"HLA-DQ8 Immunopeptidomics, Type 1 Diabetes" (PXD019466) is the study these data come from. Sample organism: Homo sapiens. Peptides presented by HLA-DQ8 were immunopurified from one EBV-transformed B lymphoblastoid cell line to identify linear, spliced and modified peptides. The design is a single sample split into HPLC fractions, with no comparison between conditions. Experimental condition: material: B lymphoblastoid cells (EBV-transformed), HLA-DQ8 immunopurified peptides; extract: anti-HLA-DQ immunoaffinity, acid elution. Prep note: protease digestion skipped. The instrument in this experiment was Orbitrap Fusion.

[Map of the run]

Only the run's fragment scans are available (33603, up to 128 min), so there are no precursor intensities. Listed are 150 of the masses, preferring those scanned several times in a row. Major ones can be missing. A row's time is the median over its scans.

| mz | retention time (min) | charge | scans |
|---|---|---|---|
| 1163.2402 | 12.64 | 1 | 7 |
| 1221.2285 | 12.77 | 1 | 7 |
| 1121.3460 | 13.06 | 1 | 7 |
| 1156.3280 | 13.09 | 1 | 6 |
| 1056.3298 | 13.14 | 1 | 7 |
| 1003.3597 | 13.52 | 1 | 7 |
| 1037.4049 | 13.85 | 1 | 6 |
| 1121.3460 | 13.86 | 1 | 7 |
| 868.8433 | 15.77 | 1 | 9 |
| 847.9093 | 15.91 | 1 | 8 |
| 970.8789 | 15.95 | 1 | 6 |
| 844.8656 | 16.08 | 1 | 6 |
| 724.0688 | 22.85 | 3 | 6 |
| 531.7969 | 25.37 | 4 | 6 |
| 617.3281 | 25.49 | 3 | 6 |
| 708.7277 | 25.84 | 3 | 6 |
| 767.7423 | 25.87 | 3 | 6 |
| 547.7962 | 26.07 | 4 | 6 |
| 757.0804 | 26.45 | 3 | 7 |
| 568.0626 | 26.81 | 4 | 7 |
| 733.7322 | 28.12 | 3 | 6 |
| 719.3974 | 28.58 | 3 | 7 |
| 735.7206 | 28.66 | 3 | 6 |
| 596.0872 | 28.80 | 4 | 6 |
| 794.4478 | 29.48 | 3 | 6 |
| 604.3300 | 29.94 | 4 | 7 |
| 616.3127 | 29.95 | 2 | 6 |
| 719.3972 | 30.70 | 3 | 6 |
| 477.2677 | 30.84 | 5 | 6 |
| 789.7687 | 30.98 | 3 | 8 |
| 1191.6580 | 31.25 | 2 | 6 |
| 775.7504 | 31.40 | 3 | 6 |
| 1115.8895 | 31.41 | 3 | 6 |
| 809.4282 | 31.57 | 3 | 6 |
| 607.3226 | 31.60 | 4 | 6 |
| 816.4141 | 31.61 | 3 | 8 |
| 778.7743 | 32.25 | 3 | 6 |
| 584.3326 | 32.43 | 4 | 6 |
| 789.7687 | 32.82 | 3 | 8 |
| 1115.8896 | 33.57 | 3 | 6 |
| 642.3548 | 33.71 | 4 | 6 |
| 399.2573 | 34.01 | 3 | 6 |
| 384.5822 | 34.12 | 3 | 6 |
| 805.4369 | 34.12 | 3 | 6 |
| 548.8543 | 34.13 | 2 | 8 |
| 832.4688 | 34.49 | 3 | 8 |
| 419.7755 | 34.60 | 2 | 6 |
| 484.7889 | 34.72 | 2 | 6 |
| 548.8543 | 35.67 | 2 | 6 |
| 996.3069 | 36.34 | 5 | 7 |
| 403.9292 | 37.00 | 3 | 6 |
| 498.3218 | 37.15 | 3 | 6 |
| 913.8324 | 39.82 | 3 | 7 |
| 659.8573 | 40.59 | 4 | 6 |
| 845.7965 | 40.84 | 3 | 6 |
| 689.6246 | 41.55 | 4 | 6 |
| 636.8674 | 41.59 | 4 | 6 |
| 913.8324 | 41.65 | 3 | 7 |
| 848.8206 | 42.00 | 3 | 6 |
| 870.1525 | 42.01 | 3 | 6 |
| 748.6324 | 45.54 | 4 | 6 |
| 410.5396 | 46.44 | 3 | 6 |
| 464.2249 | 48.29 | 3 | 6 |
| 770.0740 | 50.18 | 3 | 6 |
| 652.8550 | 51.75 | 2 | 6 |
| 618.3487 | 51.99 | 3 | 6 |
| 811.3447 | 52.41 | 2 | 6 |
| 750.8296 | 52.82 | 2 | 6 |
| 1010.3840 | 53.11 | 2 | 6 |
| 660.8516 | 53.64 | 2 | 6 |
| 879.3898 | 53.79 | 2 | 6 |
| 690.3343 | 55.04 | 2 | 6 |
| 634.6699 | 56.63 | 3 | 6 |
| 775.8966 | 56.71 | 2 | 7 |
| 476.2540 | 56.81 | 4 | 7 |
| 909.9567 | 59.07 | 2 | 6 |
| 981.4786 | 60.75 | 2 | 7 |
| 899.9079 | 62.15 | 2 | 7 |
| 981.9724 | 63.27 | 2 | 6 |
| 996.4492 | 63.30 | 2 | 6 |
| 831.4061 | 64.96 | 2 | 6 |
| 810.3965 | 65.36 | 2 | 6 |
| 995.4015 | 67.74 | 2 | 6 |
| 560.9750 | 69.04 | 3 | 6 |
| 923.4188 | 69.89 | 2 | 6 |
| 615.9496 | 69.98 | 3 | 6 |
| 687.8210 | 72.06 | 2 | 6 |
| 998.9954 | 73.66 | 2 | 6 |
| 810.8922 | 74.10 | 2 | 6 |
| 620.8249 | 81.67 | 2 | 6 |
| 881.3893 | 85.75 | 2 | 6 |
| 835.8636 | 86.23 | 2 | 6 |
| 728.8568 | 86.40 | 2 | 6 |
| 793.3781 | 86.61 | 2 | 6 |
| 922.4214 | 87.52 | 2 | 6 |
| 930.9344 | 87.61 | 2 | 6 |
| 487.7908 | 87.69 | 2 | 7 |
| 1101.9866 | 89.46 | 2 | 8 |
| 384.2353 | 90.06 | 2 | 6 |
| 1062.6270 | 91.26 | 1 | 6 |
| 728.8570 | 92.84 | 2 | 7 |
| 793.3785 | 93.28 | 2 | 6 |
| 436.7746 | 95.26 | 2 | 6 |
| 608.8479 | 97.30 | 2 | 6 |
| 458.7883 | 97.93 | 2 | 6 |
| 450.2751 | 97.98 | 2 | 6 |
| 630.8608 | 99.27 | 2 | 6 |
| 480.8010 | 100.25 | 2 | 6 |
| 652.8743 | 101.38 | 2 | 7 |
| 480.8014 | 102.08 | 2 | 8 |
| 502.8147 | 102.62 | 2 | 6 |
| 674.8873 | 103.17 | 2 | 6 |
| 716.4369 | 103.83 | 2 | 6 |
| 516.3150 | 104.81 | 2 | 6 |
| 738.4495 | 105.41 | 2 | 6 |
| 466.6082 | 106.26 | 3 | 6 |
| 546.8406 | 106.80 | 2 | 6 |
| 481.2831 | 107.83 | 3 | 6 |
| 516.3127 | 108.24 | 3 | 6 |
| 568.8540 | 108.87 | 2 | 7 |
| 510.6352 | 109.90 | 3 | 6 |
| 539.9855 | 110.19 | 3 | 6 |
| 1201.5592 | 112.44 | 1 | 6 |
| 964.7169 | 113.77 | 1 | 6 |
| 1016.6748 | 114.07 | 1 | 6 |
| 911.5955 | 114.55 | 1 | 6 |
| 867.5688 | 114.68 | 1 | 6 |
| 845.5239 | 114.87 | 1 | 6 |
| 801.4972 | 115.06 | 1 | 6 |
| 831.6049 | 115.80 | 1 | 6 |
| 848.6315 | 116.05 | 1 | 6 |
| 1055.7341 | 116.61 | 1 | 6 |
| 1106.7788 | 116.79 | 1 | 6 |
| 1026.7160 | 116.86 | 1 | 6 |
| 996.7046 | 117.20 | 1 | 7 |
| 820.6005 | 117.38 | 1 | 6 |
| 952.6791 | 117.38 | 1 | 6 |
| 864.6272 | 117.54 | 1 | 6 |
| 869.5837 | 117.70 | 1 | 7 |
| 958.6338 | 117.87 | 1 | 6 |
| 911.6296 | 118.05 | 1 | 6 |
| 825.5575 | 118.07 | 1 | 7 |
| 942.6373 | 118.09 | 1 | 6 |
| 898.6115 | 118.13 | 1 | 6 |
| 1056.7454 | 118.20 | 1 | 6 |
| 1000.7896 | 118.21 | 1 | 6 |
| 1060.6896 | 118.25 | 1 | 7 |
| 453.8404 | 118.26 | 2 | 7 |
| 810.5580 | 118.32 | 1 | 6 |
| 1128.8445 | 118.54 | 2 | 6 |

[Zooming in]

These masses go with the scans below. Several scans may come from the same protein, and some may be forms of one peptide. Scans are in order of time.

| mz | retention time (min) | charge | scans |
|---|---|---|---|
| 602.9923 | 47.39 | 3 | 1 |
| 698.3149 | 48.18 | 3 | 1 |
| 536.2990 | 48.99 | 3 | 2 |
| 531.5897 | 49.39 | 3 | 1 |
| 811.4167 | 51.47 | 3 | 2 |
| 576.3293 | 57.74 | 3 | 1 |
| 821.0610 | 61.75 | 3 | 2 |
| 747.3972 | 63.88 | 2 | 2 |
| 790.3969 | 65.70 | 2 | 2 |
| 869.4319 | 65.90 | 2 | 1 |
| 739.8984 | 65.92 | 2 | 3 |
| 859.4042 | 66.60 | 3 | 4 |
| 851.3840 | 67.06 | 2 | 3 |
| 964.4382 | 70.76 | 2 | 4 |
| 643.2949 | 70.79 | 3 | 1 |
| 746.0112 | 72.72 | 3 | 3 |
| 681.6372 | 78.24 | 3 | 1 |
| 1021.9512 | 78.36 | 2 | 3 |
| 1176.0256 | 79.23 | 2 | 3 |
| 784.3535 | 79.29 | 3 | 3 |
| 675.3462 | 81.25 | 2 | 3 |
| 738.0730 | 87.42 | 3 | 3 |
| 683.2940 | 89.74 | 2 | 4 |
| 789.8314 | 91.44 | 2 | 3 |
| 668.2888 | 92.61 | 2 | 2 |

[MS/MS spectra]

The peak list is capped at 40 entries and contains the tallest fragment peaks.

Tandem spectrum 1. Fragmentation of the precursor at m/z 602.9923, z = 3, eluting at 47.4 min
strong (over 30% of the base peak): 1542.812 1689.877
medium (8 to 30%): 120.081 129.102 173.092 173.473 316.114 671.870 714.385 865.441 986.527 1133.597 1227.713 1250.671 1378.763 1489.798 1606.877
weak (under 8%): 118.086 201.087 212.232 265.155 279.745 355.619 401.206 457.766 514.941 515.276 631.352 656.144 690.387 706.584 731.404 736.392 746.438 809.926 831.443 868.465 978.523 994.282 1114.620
Fragment annotation:
y1 +V 118.086
y2 +F 265.155
y7 865.441
y8 +L 978.523
y11 +SGK 1250.671
y12 +K 1378.763
y14 +DI 1606.877
y15^2 +E 868.465
b2 +AE 201.087
b3 +D 316.114
b10^2 515.276
b14 1542.812
b15 +F 1689.877
a2 173.092
immonium F 120.081
Peptide: AEDIKSGKLSRELDFV (prob. 0.99)
Protein: Nucleobindin-1 (NUCB1, Q02818)

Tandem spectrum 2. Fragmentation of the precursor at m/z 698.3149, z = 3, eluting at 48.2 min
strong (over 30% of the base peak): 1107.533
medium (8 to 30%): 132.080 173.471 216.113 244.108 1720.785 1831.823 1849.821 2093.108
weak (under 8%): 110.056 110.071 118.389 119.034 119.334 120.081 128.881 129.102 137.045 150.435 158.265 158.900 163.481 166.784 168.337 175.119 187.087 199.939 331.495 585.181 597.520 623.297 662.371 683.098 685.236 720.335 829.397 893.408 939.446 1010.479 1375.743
Fragment annotation:
y1 +R 175.119
y7 939.446
y8 +A 1010.479
y9 +P 1107.533
y14 1720.785
y15 +E 1849.821
b2 +GW 244.108
y15-H2O 1831.823
a2 216.113
immonium H 110.071
Peptide: GWETVEM[+15.9949]HPAYTEEELR (prob. 0.90)
Protein: Nucleobindin-1 (NUCB1, Q02818)

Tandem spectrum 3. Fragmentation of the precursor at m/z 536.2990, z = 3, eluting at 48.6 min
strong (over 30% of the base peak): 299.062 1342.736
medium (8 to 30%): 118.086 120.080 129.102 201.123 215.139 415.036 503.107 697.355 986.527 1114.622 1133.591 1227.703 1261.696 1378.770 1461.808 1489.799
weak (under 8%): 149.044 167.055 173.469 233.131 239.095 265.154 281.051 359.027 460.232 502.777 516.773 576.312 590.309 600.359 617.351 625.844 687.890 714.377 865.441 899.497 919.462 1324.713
Compared with scan 1, this peptide measures about 200.08 Da lighter. The peaks in common include scan 1's y1, y2, y7 and y12. Moved by the same mass: scan 1's b14 to 1342.736 (b12 here), b15 to 1489.799 (b13 here).
Fragment annotation:
y1 +V 118.086
y2 +F 265.154
y7 865.441
y11^2 625.844
y12 +K 1378.770
b10 1114.622
b11 +L 1227.703
b12 +D 1342.736
b13 +F 1489.799
b12-H2O 1324.713
a2 201.123
a13 1461.808
immonium F 120.080
Peptide: DIKSGKLSRELDFV (prob. 0.99)
Protein: Nucleobindin-1 (NUCB1, Q02818)

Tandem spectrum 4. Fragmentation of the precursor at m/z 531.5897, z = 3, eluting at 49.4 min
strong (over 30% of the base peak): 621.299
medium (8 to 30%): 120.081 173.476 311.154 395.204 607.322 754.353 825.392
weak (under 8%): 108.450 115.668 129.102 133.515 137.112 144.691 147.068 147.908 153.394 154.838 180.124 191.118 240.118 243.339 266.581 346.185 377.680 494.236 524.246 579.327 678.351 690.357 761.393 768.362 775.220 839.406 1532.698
Fragment annotation:
y3 +GYR 395.204
y4 +E 524.246
y5 +P 621.299
y5^2 311.154
y6 +F 768.362
y7 +A 839.406
b5 494.236
b6 +I 607.322
b7 +M[+15.9949] 754.353
b7^2 377.680
b8 +A 825.392
b7-CH4SO 690.357
b8-CH4SO 761.393
a6 579.327
immonium F 120.081
Peptide: GIHDAIM[+15.9949]AFPEGYR (prob. 0.99)
Protein: ATP-binding cassette sub-family B member 6 (ABCB6, Q9NP58)

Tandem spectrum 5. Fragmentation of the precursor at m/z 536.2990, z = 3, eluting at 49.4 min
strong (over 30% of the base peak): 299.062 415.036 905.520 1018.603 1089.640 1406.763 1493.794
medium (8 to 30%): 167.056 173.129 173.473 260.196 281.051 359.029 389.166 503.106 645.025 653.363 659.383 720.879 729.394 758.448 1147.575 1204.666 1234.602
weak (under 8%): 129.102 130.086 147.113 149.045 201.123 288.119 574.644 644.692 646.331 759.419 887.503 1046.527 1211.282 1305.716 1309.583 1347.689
Fragment annotation:
y1 +K 147.113
y2 +L 260.196
y5 +QRD 659.383
y6 +V 758.448
y7 +F 905.520
y8 +I 1018.603
y9 +A 1089.640
y10 +D 1204.666
y11 +T 1305.716
y11^2 653.363
y12 +T 1406.763
y13 +S 1493.794
b2 +IS 201.123
b12 1347.689
y1-H2O 129.102
y1-NH3 130.086
y7-H2O 887.503
a2 173.129
TDA internal 288.119
TTDA internal 389.166
Peptide: ISTTDAIFVQRDLK (prob. 0.99)
Protein: Plasminogen activator inhibitor 1 (SERPINE1, P05121)

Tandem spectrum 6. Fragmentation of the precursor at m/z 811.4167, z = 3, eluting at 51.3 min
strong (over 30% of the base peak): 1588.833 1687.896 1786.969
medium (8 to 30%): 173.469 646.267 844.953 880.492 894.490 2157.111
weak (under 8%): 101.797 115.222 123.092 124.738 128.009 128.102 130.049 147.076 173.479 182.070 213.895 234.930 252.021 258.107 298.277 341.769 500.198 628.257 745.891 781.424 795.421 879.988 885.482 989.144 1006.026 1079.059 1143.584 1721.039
Fragment annotation:
y1 +Q 147.076
y13^2 745.891
y16 +KPA 1786.969
b6 646.267
b20 2157.111
b20^2 1079.059
b21^2 +E 1143.584
y1-NH3 130.049
y2-H2O 258.107
y16-NH3^2 885.482
b6-H2O 628.257
Peptide: EDARSSKPAAKKKATMQGDREQ (prob. 0.60)
Protein: Activity-dependent neuroprotector homeobox protein (ADNP, Q9H2P0), if the peptide is right

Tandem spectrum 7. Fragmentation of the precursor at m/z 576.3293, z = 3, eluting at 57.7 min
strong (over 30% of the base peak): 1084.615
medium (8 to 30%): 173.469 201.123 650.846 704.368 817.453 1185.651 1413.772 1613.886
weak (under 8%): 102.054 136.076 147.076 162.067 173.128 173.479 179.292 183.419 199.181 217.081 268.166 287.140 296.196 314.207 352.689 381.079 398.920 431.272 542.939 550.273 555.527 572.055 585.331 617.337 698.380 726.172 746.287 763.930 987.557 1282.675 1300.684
Fragment annotation:
y3 +KQR 431.272
y5 +GE 617.337
y6 +S 704.368
y6^2 352.689
y7 +L 817.453
y9 +GI 987.557
y10 +P 1084.615
y11 +T 1185.651
y12 +D 1300.684
y12^2 650.846
y13 +I 1413.772
y14^2 +I 763.930
y15 +S 1613.886
b2 +IS 201.123
b3 +I 314.207
y12-H2O 1282.675
y13-H2O^2 698.380
b3-H2O 296.196
a2 173.128
DT internal 217.081
PGI internal 268.166
immonium E 102.054
Peptide: ISIIDTPGILSGEKQR (prob. 0.99)
Protein: EH domain-containing protein 1 (EHD1, Q9H4M9)

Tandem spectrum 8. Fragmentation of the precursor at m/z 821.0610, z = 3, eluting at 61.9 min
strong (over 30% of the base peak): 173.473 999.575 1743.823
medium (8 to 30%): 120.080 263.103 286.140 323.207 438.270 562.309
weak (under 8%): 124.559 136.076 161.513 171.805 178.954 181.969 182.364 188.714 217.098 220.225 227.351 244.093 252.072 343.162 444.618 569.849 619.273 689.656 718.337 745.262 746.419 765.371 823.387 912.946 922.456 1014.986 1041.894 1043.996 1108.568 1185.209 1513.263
Fragment annotation:
y4 438.270
y7 +PPN 746.419
y9 +PR 999.575
y14^2 765.371
y16 +VD 1743.823
y19^2 +DAV 1014.986
b2 +FD 263.103
b6 619.273
b7 +V 718.337
y3-H2O 323.207
y17-H2O^2 912.946
EN internal 244.093
DLG internal 286.140
GDAV internal 343.162
PRPPN internal 562.309
immonium F 120.080
Peptide: FDLGDAVVDGENDDPRPPNPPKP (prob. 0.90)
Protein: CD99 antigen (CD99, P14209)

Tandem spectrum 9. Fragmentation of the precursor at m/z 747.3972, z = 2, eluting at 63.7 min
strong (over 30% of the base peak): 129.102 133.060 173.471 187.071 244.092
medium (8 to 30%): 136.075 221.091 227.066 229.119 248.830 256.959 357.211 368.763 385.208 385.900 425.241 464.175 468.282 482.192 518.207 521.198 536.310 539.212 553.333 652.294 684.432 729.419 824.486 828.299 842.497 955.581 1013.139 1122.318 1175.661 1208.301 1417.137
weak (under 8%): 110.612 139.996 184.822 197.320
Fragment annotation:
y1 +N 133.060
y4 +YGE 482.192
y5 +G 539.212
y6 +L 652.294
b3 +LKD 357.211
b6 +ITL 684.432
b8 +GT 842.497
b9 +L 955.581
b11 +GY 1175.661
y2-H2O 244.092
y4-H2O 464.175
y5-H2O 521.198
b5-H2O 553.333
b8-H2O 824.486
GE internal 187.071
GY internal 221.091
DI internal 229.119
immonium Y 136.075
Peptide: LKDITLGTLGYGEN (prob. 0.99)
Protein: Mucolipin-2 (MCOLN2, Q8IZK6)

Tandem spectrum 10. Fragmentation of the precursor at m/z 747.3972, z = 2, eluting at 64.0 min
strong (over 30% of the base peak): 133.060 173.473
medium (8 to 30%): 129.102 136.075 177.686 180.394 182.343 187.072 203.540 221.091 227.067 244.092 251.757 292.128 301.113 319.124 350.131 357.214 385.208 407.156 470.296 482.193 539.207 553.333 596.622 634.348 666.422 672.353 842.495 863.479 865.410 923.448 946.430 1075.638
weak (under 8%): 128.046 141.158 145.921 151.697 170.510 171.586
Same precursor as scan 9 and at about the same time. Recurring here: that scan's b3, b8, y1, y4 and y5.
Fragment annotation:
y1 +N 133.060
y3 +GE 319.124
y4 +Y 482.193
y5 +G 539.207
y9 923.448
b3 +LKD 357.214
b4 +I 470.296
b8 842.495
y2-H2O 244.092
y3-H2O 301.113
b5-H2O 553.333
b6-H2O 666.422
GE internal 187.072
GY internal 221.091
YGE internal 350.131
GYGE internal 407.156
immonium Y 136.075
Peptide: LKDITLGTLGYGEN (prob. 0.99)
Protein: Mucolipin-2 (MCOLN2, Q8IZK6)

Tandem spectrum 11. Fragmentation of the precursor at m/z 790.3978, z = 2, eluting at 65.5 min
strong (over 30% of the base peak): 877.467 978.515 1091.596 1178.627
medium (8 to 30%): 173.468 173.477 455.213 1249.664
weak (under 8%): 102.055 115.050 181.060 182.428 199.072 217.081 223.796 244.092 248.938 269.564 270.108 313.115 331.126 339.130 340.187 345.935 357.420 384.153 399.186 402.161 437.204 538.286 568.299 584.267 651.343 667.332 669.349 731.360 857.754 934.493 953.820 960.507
Fragment annotation:
y4 538.286
y5 +E 667.332
y7 +PL 877.467
y8 +T 978.515
y9 +I 1091.596
y10 +S 1178.627
y11 +A 1249.664
b2 +GG 115.050
b3 +E 244.092
b4 +S 331.126
b5 +A 402.161
y8-H2O 960.507
b4-H2O 313.115
b5-H2O 384.153
b7-H2O 584.267
ES-H2O internal 199.072
ES internal 217.081
PLE internal 340.187
PLED internal 455.213
PLEDL internal 568.299
PLEDLY internal 731.360
immonium E 102.055
Peptide: GGESASITPLEDLYK (prob. 0.99)
Protein: Rab GDP dissociation inhibitor beta (GDI2, P50395)

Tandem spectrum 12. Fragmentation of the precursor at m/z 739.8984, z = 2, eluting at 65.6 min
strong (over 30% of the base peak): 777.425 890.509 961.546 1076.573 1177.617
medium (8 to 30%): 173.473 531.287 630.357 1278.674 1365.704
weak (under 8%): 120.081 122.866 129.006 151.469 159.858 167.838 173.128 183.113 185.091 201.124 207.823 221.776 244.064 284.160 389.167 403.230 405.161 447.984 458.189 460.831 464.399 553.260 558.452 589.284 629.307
Relative to scan 5, the neutral mass is about 128.09 Da lighter. Recurring here: that scan's b2. Moved by the same mass: that scan's y5 to 531.287 (y4 here), y6 to 630.357 (y5 here), y7 to 777.425 (y6 here), y8 to 890.509 (y7 here), y9 to 961.546 (y8 here).
Fragment annotation:
y3 +RDL 403.230
y4 +Q 531.287
y5 +V 630.357
y6 +F 777.425
y7 +I 890.509
y8 +A 961.546
y10 +TD 1177.617
y11 +T 1278.674
y12 +S 1365.704
b2 +IS 201.124
b6 589.284
b10 1076.573
b2-H2O 183.113
b3-H2O 284.160
a2 173.128
TTDA internal 389.167
STTD internal 405.161
immonium F 120.081
Peptide: ISTTDAIFVQRDL (prob. 0.99)
Protein: Plasminogen activator inhibitor 1 (SERPINE1, P05121)

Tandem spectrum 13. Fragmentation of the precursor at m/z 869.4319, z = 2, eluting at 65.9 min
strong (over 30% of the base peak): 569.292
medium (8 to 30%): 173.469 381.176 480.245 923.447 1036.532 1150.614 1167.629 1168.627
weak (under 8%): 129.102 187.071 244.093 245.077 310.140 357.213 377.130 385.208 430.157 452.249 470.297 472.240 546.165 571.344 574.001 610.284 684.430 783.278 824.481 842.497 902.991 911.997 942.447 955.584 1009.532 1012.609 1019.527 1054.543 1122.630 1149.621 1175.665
Compared with scan 9, the neutral mass is about 244.07 Da heavier. The peaks in common include scan 9's b3, b6, b8, b9 and b11. Moved by the same mass: that scan's y1 to 377.130 (y3 here), y5 to 783.278 (y7 here).
Fragment annotation:
y3 +NED 377.130
y7 783.278
b3 +LKD 357.213
b4 +I 470.297
b5 +T 571.344
b6 +L 684.430
b8 +GT 842.497
b9 +L 955.584
b10 +G 1012.609
b11 +Y 1175.665
y2-H2O 245.077
y5-NH3 546.165
b8-H2O 824.481
Peptide: LKDITLGTLGYGENED (prob. 0.99)
Protein: Mucolipin-2 (MCOLN2, Q8IZK6)

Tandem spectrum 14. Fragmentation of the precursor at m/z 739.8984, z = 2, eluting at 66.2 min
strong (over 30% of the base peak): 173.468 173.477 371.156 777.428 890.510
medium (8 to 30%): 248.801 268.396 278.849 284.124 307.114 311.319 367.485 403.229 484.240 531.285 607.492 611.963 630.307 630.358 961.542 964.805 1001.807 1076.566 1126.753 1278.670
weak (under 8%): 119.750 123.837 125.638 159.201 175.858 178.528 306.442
The same precursor as scan 12. Recurring here: scan 12's b10, y3, y4, y5, y6, y7, y8 and y11.
Fragment annotation:
y3 +RDL 403.229
y4 +Q 531.285
y5 +V 630.358
y6 +F 777.428
y7 +I 890.510
y8 +A 961.542
y11 +TTD 1278.670
b10 1076.566
Peptide: ISTTDAIFVQRDL (prob. 0.99)
Protein: Plasminogen activator inhibitor 1 (SERPINE1, P05121)

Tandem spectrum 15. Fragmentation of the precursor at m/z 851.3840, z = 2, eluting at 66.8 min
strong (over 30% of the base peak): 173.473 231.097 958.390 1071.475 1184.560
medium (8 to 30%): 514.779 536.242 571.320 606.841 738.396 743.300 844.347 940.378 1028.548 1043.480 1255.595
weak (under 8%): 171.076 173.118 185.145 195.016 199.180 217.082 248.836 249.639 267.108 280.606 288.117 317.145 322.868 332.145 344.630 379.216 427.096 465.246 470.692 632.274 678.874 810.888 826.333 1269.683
Fragment annotation:
y2 +PD 231.097
y3 +T 332.145
b2 +HE 267.108
b6 743.300
b7 +T 844.347
b8 +N 958.390
b9 +L 1071.475
b9^2 536.242
b10 +L 1184.560
b11 +A 1255.595
b7-H2O 826.333
b8-H2O 940.378
b8-H2O^2 470.692
a9 1043.480
DT internal 217.082
ADT internal 288.117
Peptide: HEFEEATNLLADTPD (prob. 0.99)
Protein: Protein YIPF2 (YIPF2, Q9BWQ6)

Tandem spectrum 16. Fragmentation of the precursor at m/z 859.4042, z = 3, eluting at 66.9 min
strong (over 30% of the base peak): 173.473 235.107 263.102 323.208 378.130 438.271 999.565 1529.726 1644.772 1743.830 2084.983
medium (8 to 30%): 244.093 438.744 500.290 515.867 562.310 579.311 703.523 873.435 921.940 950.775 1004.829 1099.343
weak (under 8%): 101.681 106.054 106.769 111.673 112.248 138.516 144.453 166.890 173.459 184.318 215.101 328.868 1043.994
Against scan 8, the neutral mass is about 115.03 Da heavier. Shared peaks include scan 8's y4, y9 and y16. Shifted by that mass: scan 8's b2 to 378.130 (b3 here).
Fragment annotation:
y4 438.271
y9 999.565
y9^2 500.290
y14 1529.726
y15 +D 1644.772
y16 +V 1743.830
y17^2 +V 921.940
b2 +DF 263.102
b3 +D 378.130
y3-H2O 323.208
a2 235.107
VD internal 215.101
EN internal 244.093
PRPPN internal 562.310
Peptide: DFDLGDAVVDGENDDPRPPNPPKP (prob. 0.90)
Protein: CD99 antigen (CD99, P14209)

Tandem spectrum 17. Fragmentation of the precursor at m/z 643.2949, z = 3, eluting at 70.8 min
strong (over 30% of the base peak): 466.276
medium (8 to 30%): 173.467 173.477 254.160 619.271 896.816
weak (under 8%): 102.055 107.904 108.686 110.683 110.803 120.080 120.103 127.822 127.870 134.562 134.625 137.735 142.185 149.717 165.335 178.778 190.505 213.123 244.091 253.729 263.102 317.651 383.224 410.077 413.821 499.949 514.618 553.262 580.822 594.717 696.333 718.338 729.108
Against scan 8, the neutral mass is about 533.30 Da lighter. Recurring here: that scan's b2, b6 and b7. Moved by the same mass: that scan's y7 to 213.123 (y2 here), y9 to 466.276 (y4 here).
Fragment annotation:
y2 +PP 213.123
y4 +PR 466.276
y6 +DD 696.333
b2 +FD 263.102
b6 619.271
b7 +V 718.338
EN internal 244.091
PR internal 254.160
immonium E 102.055
immonium F 120.080
Peptide: FDLGDAVVDGENDDPRPP (prob. 0.90)
Protein: CD99 antigen (CD99, P14209)

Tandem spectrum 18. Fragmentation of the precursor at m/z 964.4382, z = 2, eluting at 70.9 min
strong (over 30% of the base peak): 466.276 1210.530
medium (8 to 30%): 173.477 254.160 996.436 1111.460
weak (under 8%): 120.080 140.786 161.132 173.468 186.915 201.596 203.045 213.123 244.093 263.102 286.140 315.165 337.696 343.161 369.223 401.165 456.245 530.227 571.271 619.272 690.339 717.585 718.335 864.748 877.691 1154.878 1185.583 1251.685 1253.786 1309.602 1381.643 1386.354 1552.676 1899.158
The same neutral mass as scan 17, in a different charge state and at about the same time. Shared peaks include scan 17's b2, b6, b7, y2 and y4.
Fragment annotation:
y2 +PP 213.123
y3 +R 369.223
y4 +P 466.276
y9 996.436
y10 +D 1111.460
y11 +V 1210.530
y12 +V 1309.602
y15 +GDA 1552.676
b2 +FD 263.102
b6 619.272
b7 +V 718.335
b5-H2O 530.227
a7 690.339
EN internal 244.093
PR internal 254.160
DLG internal 286.140
GDAV internal 343.161
DLGD internal 401.165
immonium F 120.080
Peptide: FDLGDAVVDGENDDPRPP (prob. 0.99)
Protein: CD99 antigen (CD99, P14209)

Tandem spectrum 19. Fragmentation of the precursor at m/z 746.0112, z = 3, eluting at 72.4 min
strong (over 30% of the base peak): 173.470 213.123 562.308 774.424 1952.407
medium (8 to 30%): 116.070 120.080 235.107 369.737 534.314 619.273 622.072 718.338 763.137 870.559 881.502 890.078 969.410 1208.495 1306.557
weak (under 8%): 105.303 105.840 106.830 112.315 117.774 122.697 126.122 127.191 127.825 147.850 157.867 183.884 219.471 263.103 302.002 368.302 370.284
Compared with scan 8, the neutral mass is about 225.15 Da lighter. Shared peaks include that scan's b2, b6 and b7. Moved by the same mass: scan 8's y4 to 213.123 (y2 here), y9 to 774.424 (y7 here).
Fragment annotation:
y1 +P 116.070
y2 +P 213.123
y7 774.424
b2 +FD 263.103
b6 619.273
b7 +V 718.338
a2 235.107
PRPPN internal 562.308
immonium F 120.080
Peptide: FDLGDAVVDGENDDPRPPNPP (prob. 0.90)
Protein: CD99 antigen (CD99, P14209)

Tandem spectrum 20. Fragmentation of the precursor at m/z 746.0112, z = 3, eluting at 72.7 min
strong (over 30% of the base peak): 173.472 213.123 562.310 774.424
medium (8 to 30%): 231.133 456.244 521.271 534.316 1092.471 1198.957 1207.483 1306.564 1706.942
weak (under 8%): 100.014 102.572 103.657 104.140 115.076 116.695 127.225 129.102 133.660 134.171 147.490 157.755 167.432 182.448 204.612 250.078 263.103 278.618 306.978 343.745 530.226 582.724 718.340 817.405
Same precursor as scan 19 and at about the same time. The peaks in common include scan 19's b2, b7, y2 and y7.
Fragment annotation:
y2 +PP 213.123
y5 +PPN 521.271
y7 +PR 774.424
b2 +FD 263.103
b7 718.340
b8 +V 817.405
b5-H2O 530.226
PRPPN internal 562.310
Peptide: FDLGDAVVDGENDDPRPPNPP (prob. 0.90)
Protein: CD99 antigen (CD99, P14209)

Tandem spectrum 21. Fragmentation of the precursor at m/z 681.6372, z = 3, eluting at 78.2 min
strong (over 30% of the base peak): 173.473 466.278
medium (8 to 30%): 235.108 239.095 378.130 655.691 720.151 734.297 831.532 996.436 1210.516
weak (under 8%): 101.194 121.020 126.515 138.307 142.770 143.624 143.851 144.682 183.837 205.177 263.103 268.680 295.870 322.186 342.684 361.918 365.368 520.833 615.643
Relative to scan 17, the neutral mass is about 115.03 Da heavier. The peaks in common include that scan's y4. Shifted by that mass: scan 17's b2 to 378.130 (b3 here), b6 to 734.297 (b7 here).
Fragment annotation:
y4 466.278
y9 996.436
b2 +DF 263.103
b3 +D 378.130
b7 734.297
a2 235.108
Peptide: DFDLGDAVVDGENDDPRPP (prob. 0.90)
Protein: CD99 antigen (CD99, P14209)

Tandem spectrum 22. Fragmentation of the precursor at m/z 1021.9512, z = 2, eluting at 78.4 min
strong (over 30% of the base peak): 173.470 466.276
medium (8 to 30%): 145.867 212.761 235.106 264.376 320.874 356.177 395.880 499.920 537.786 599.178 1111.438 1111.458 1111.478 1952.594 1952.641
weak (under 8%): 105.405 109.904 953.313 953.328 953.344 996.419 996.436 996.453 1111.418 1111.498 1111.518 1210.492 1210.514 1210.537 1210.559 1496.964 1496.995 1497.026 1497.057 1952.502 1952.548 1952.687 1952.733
Relative to scan 18, the neutral mass is about 115.03 Da heavier. The peaks in common include that scan's y4, y9, y10 and y11.
Fragment annotation:
y4 466.276
y9 996.436
y10 +D 1111.458
y11 +V 1210.537
a2 235.106
Peptide: DFDLGDAVVDGENDDPRPP (prob. 0.60)
Protein: CD99 antigen (CD99, P14209), if the peptide is right

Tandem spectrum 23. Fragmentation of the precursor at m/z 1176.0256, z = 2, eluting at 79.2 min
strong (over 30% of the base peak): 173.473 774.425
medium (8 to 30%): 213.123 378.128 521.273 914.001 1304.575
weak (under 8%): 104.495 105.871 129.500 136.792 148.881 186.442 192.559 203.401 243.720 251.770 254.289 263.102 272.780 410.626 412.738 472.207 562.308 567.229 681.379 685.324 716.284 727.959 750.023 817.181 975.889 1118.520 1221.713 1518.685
Relative to scan 19, the neutral mass is about 115.02 Da heavier. The peaks in common include that scan's y2 and y7. Moved by the same mass: scan 19's b2 to 378.128 (b3 here).
Fragment annotation:
y2 +PP 213.123
y5 +PPN 521.273
y7 +PR 774.425
y10 +NDD 1118.520
y12 +GE 1304.575
y14 +VD 1518.685
b2 +DF 263.102
b3 +D 378.128
b7-H2O 716.284
PRPPN internal 562.308
Peptide: DFDLGDAVVDGENDDPRPPNPP (prob. 0.90)
Protein: CD99 antigen (CD99, P14209)

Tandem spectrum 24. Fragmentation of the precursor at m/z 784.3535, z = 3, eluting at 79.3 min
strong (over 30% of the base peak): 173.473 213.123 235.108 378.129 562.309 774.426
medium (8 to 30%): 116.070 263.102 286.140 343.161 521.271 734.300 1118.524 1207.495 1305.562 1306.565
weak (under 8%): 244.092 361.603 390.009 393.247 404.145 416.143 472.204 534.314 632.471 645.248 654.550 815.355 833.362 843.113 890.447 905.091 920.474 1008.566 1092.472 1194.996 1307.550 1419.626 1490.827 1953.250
The same neutral mass as scan 23, in a different charge state and at about the same time. Recurring here: that scan's b2, b3, y2, y5, y7 and y10.
Fragment annotation:
y1 +P 116.070
y2 +P 213.123
y5 +PPN 521.271
y7 +PR 774.426
y10 +NDD 1118.524
y13 +DGE 1419.626
b2 +DF 263.102
b3 +D 378.129
b7 734.300
b8 +V 833.362
b6-H2O 645.248
b8-H2O 815.355
a2 235.108
EN internal 244.092
DLG internal 286.140
GDAV internal 343.161
DGEN internal 416.143
PRPPN internal 562.309
Peptide: DFDLGDAVVDGENDDPRPPNPP (prob. 0.90)
Protein: CD99 antigen (CD99, P14209)

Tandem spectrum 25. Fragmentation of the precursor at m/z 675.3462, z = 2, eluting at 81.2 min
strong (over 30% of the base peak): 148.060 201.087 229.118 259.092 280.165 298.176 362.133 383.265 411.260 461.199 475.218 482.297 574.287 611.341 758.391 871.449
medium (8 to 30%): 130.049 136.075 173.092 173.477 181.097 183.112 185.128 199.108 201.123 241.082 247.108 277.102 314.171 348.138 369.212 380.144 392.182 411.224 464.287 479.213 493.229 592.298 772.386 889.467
Fragment annotation:
y1 +E 148.060
y2 +E 277.102
y3 +A 348.138
y7 758.391
b2 +ID 229.118
b3 +Y 392.182
b4 +T 493.229
b5 +V 592.298
b8 +PTV 889.467
y1-H2O 130.049
y2-H2O 259.092
b4-H2O 475.218
b5-H2O 574.287
b7-H2O 772.386
b8-H2O 871.449
a2 201.123
AE-CO internal 173.092
PT-H2O internal 181.097
IA internal 185.128
PT internal 199.108
AE internal 201.087
TVP-H2O internal 280.165
TVP internal 298.176
IAE internal 314.171
DYT-H2O internal 362.133
DYT internal 380.144
PTVI internal 411.260
DYTV internal 479.213
PTVIA internal 482.297
PTVIAE internal 611.341
immonium Y 136.075
Peptide: IDYTVPTVIAEE (prob. 0.99)
Protein: Transmembrane protein 106B (TMEM106B, Q9NUM4)

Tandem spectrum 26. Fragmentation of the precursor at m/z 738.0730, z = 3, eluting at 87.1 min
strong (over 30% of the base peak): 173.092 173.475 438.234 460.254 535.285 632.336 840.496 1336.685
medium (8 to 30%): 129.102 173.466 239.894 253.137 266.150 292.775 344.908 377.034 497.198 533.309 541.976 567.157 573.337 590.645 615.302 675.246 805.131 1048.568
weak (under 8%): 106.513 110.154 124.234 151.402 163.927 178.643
Fragment annotation:
y2 +PG 173.092
y5 +PPA 438.234
y6 +P 535.285
y7 +P 632.336
b6 533.309
b9 +PPL 840.496
b15-H2O 1336.685
PPA internal 266.150
PPAPP internal 460.254
PPAPPL internal 573.337
Peptide: APVPPAPPLPGDSGTIIPPPPAPG (prob. 0.90)
Protein: Protein diaphanous homolog 1 (DIAPH1, O60610)

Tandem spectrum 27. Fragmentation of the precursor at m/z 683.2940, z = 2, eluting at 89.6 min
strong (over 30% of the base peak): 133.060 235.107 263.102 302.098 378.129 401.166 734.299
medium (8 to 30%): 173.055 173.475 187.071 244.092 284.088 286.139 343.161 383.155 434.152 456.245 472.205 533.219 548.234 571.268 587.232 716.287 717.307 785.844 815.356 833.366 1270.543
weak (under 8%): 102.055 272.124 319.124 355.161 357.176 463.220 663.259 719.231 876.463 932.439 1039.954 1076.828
Compared with scan 21, this peptide measures about 677.32 Da lighter. Recurring here: that scan's b2, b3 and b7. Moved by the same mass: that scan's y9 to 319.124 (y3 here).
Fragment annotation:
y1 +N 133.060
y3 +GE 319.124
y4 +D 434.152
y5 +V 533.219
b2 +DF 263.102
b3 +D 378.129
b5 +LG 548.234
b6 +D 663.259
b7 +A 734.299
b8 +V 833.366
b9 +V 932.439
y2-H2O 244.092
y3-NH3 302.098
b7-H2O 716.287
b8-H2O 815.356
a2 235.107
GD internal 173.055
DA internal 187.071
VDG internal 272.124
DLG internal 286.139
GDAV internal 343.161
LGDA internal 357.176
DLGD internal 401.166
immonium E 102.055
Peptide: DFDLGDAVVDGEN (prob. 0.99)
Protein: CD99 antigen (CD99, P14209)

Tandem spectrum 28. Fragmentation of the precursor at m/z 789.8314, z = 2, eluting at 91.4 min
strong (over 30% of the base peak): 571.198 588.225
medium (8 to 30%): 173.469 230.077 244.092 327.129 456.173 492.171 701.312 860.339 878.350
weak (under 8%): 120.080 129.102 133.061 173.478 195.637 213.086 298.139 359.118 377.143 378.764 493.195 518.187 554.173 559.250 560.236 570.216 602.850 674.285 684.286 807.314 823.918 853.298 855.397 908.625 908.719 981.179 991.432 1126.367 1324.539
Fragment annotation:
y1 +N 133.061
y5 588.225
y6 +L 701.312
b3 +DGG 230.077
b4 +F 377.143
b5 +D 492.171
b8 +LSD 807.314
b9 +A 878.350
b10 +L 991.432
y2-H2O 244.092
y3-NH3 359.118
y5-H2O 570.216
y5-NH3 571.198
y6-NH3 684.286
b9-H2O 860.339
PD internal 213.086
PDN internal 327.129
PDNE internal 456.173
immonium F 120.080
Peptide: DGGFDLSDALPDNEN (prob. 0.99)
Protein: CD99 antigen (CD99, P14209)

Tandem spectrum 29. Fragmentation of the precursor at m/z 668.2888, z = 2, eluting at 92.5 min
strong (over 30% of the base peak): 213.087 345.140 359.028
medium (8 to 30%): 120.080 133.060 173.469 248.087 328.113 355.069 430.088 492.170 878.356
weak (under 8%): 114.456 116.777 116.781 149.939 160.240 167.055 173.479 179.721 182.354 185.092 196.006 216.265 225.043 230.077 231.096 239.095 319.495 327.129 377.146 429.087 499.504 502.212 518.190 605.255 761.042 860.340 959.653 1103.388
Compared with scan 28, this peptide measures about 243.09 Da lighter. Shared peaks include scan 28's b3, b4, b5, b9 and y1. Shifted by that mass: scan 28's y5 to 345.140 (y3 here).
Fragment annotation:
y1 +N 133.060
y2 +D 248.087
y3 +P 345.140
b3 +DGG 230.077
b4 +F 377.146
b5 +D 492.170
b6 +L 605.255
b9 +SDA 878.356
y3-H2O 327.129
y3-NH3 328.113
b9-H2O 860.340
PD-CO internal 185.092
PD internal 213.087
immonium F 120.080
Peptide: DGGFDLSDALPDN (prob. 0.99)
Protein: CD99 antigen (CD99, P14209)

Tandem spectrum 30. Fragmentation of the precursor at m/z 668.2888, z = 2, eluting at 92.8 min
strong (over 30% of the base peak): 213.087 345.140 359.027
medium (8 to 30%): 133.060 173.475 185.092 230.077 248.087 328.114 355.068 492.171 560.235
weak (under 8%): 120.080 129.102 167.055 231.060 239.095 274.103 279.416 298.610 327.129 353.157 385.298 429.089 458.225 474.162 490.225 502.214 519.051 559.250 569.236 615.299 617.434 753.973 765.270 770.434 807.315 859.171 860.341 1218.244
The same precursor as scan 29 and at about the same time. Recurring here: scan 29's b3, b5, y1, y2 and y3.
Fragment annotation:
y1 +N 133.060
y2 +D 248.087
y3 +P 345.140
y4 +L 458.225
b3 +DGG 230.077
b5 +FD 492.171
b8 +LSD 807.315
y2-NH3 231.060
y3-H2O 327.129
y3-NH3 328.114
b5-H2O 474.162
b9-H2O 860.341
PD-CO internal 185.092
PD internal 213.087
SDA internal 274.103
immonium F 120.080
Peptide: DGGFDLSDALPDN (prob. 0.99)
Protein: CD99 antigen (CD99, P14209)

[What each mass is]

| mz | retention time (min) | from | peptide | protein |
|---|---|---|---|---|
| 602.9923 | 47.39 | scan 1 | AEDIKSGKLSRELDFV | NUCB1 |
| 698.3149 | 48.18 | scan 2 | GWETVEM[+15.9949]HPAYTEEELR | NUCB1 |
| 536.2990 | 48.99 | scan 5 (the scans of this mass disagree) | ISTTDAIFVQRDLK | SERPINE1 |
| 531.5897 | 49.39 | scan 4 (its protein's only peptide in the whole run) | GIHDAIM[+15.9949]AFPEGYR | ABCB6 (rests on one peptide) |
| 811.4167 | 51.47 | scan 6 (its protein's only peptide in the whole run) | EDARSSKPAAKKKATMQGDREQ (uncertain) | ADNP, if the peptide is right (rests on one peptide) |
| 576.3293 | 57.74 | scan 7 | ISIIDTPGILSGEKQR | EHD1 |
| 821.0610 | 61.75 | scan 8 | FDLGDAVVDGENDDPRPPNPPKP | CD99 |
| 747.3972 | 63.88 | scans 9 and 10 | LKDITLGTLGYGEN | MCOLN2 |
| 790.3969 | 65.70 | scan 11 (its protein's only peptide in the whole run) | GGESASITPLEDLYK | GDI2 (rests on one peptide) |
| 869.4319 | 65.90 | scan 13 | LKDITLGTLGYGENED | MCOLN2 |
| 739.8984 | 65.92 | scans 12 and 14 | ISTTDAIFVQRDL | SERPINE1 |
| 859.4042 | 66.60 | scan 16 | DFDLGDAVVDGENDDPRPPNPPKP | CD99 |
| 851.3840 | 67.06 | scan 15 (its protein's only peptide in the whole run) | HEFEEATNLLADTPD | YIPF2 (rests on one peptide) |
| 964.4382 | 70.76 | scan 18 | FDLGDAVVDGENDDPRPP | CD99 |
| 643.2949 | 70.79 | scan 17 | FDLGDAVVDGENDDPRPP | CD99 |
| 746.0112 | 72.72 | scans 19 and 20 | FDLGDAVVDGENDDPRPPNPP | CD99 |
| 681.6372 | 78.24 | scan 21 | DFDLGDAVVDGENDDPRPP | CD99 |
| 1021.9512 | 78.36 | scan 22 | DFDLGDAVVDGENDDPRPP (uncertain) | CD99, if the peptide is right |
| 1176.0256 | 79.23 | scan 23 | DFDLGDAVVDGENDDPRPPNPP | CD99 |
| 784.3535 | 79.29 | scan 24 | DFDLGDAVVDGENDDPRPPNPP | CD99 |
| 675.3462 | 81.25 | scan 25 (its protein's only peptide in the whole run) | IDYTVPTVIAEE | TMEM106B (rests on one peptide) |
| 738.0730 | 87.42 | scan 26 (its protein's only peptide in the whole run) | APVPPAPPLPGDSGTIIPPPPAPG | DIAPH1 (rests on one peptide) |
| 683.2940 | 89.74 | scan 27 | DFDLGDAVVDGEN | CD99 |
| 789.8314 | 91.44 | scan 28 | DGGFDLSDALPDNEN | CD99 |
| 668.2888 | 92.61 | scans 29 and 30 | DGGFDLSDALPDN | CD99 |

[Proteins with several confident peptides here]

- Scans 1, 2 and 3: 3 peptides of Nucleobindin-1 (NUCB1, Q02818). These scans cover residues 77-92 and 332-348 of its 461 residues.
- Scans 5, 12 and 14: 2 peptides of Plasminogen activator inhibitor 1 (SERPINE1, P05121). These scans cover residues 114-127 of its 402 residues.
- Scans 8, 16, 17, 18, 19, 20, 21, 23, 24, 27, 28, 29 and 30: 9 peptides of CD99 antigen (CD99, P14209). These scans cover residues 23-37 and 52-75 of its 185 residues. Scan 22 may belong here too.
- Scans 9, 10 and 13: 2 peptides of Mucolipin-2 (MCOLN2, Q8IZK6). These scans cover residues 141-156 of its 566 residues.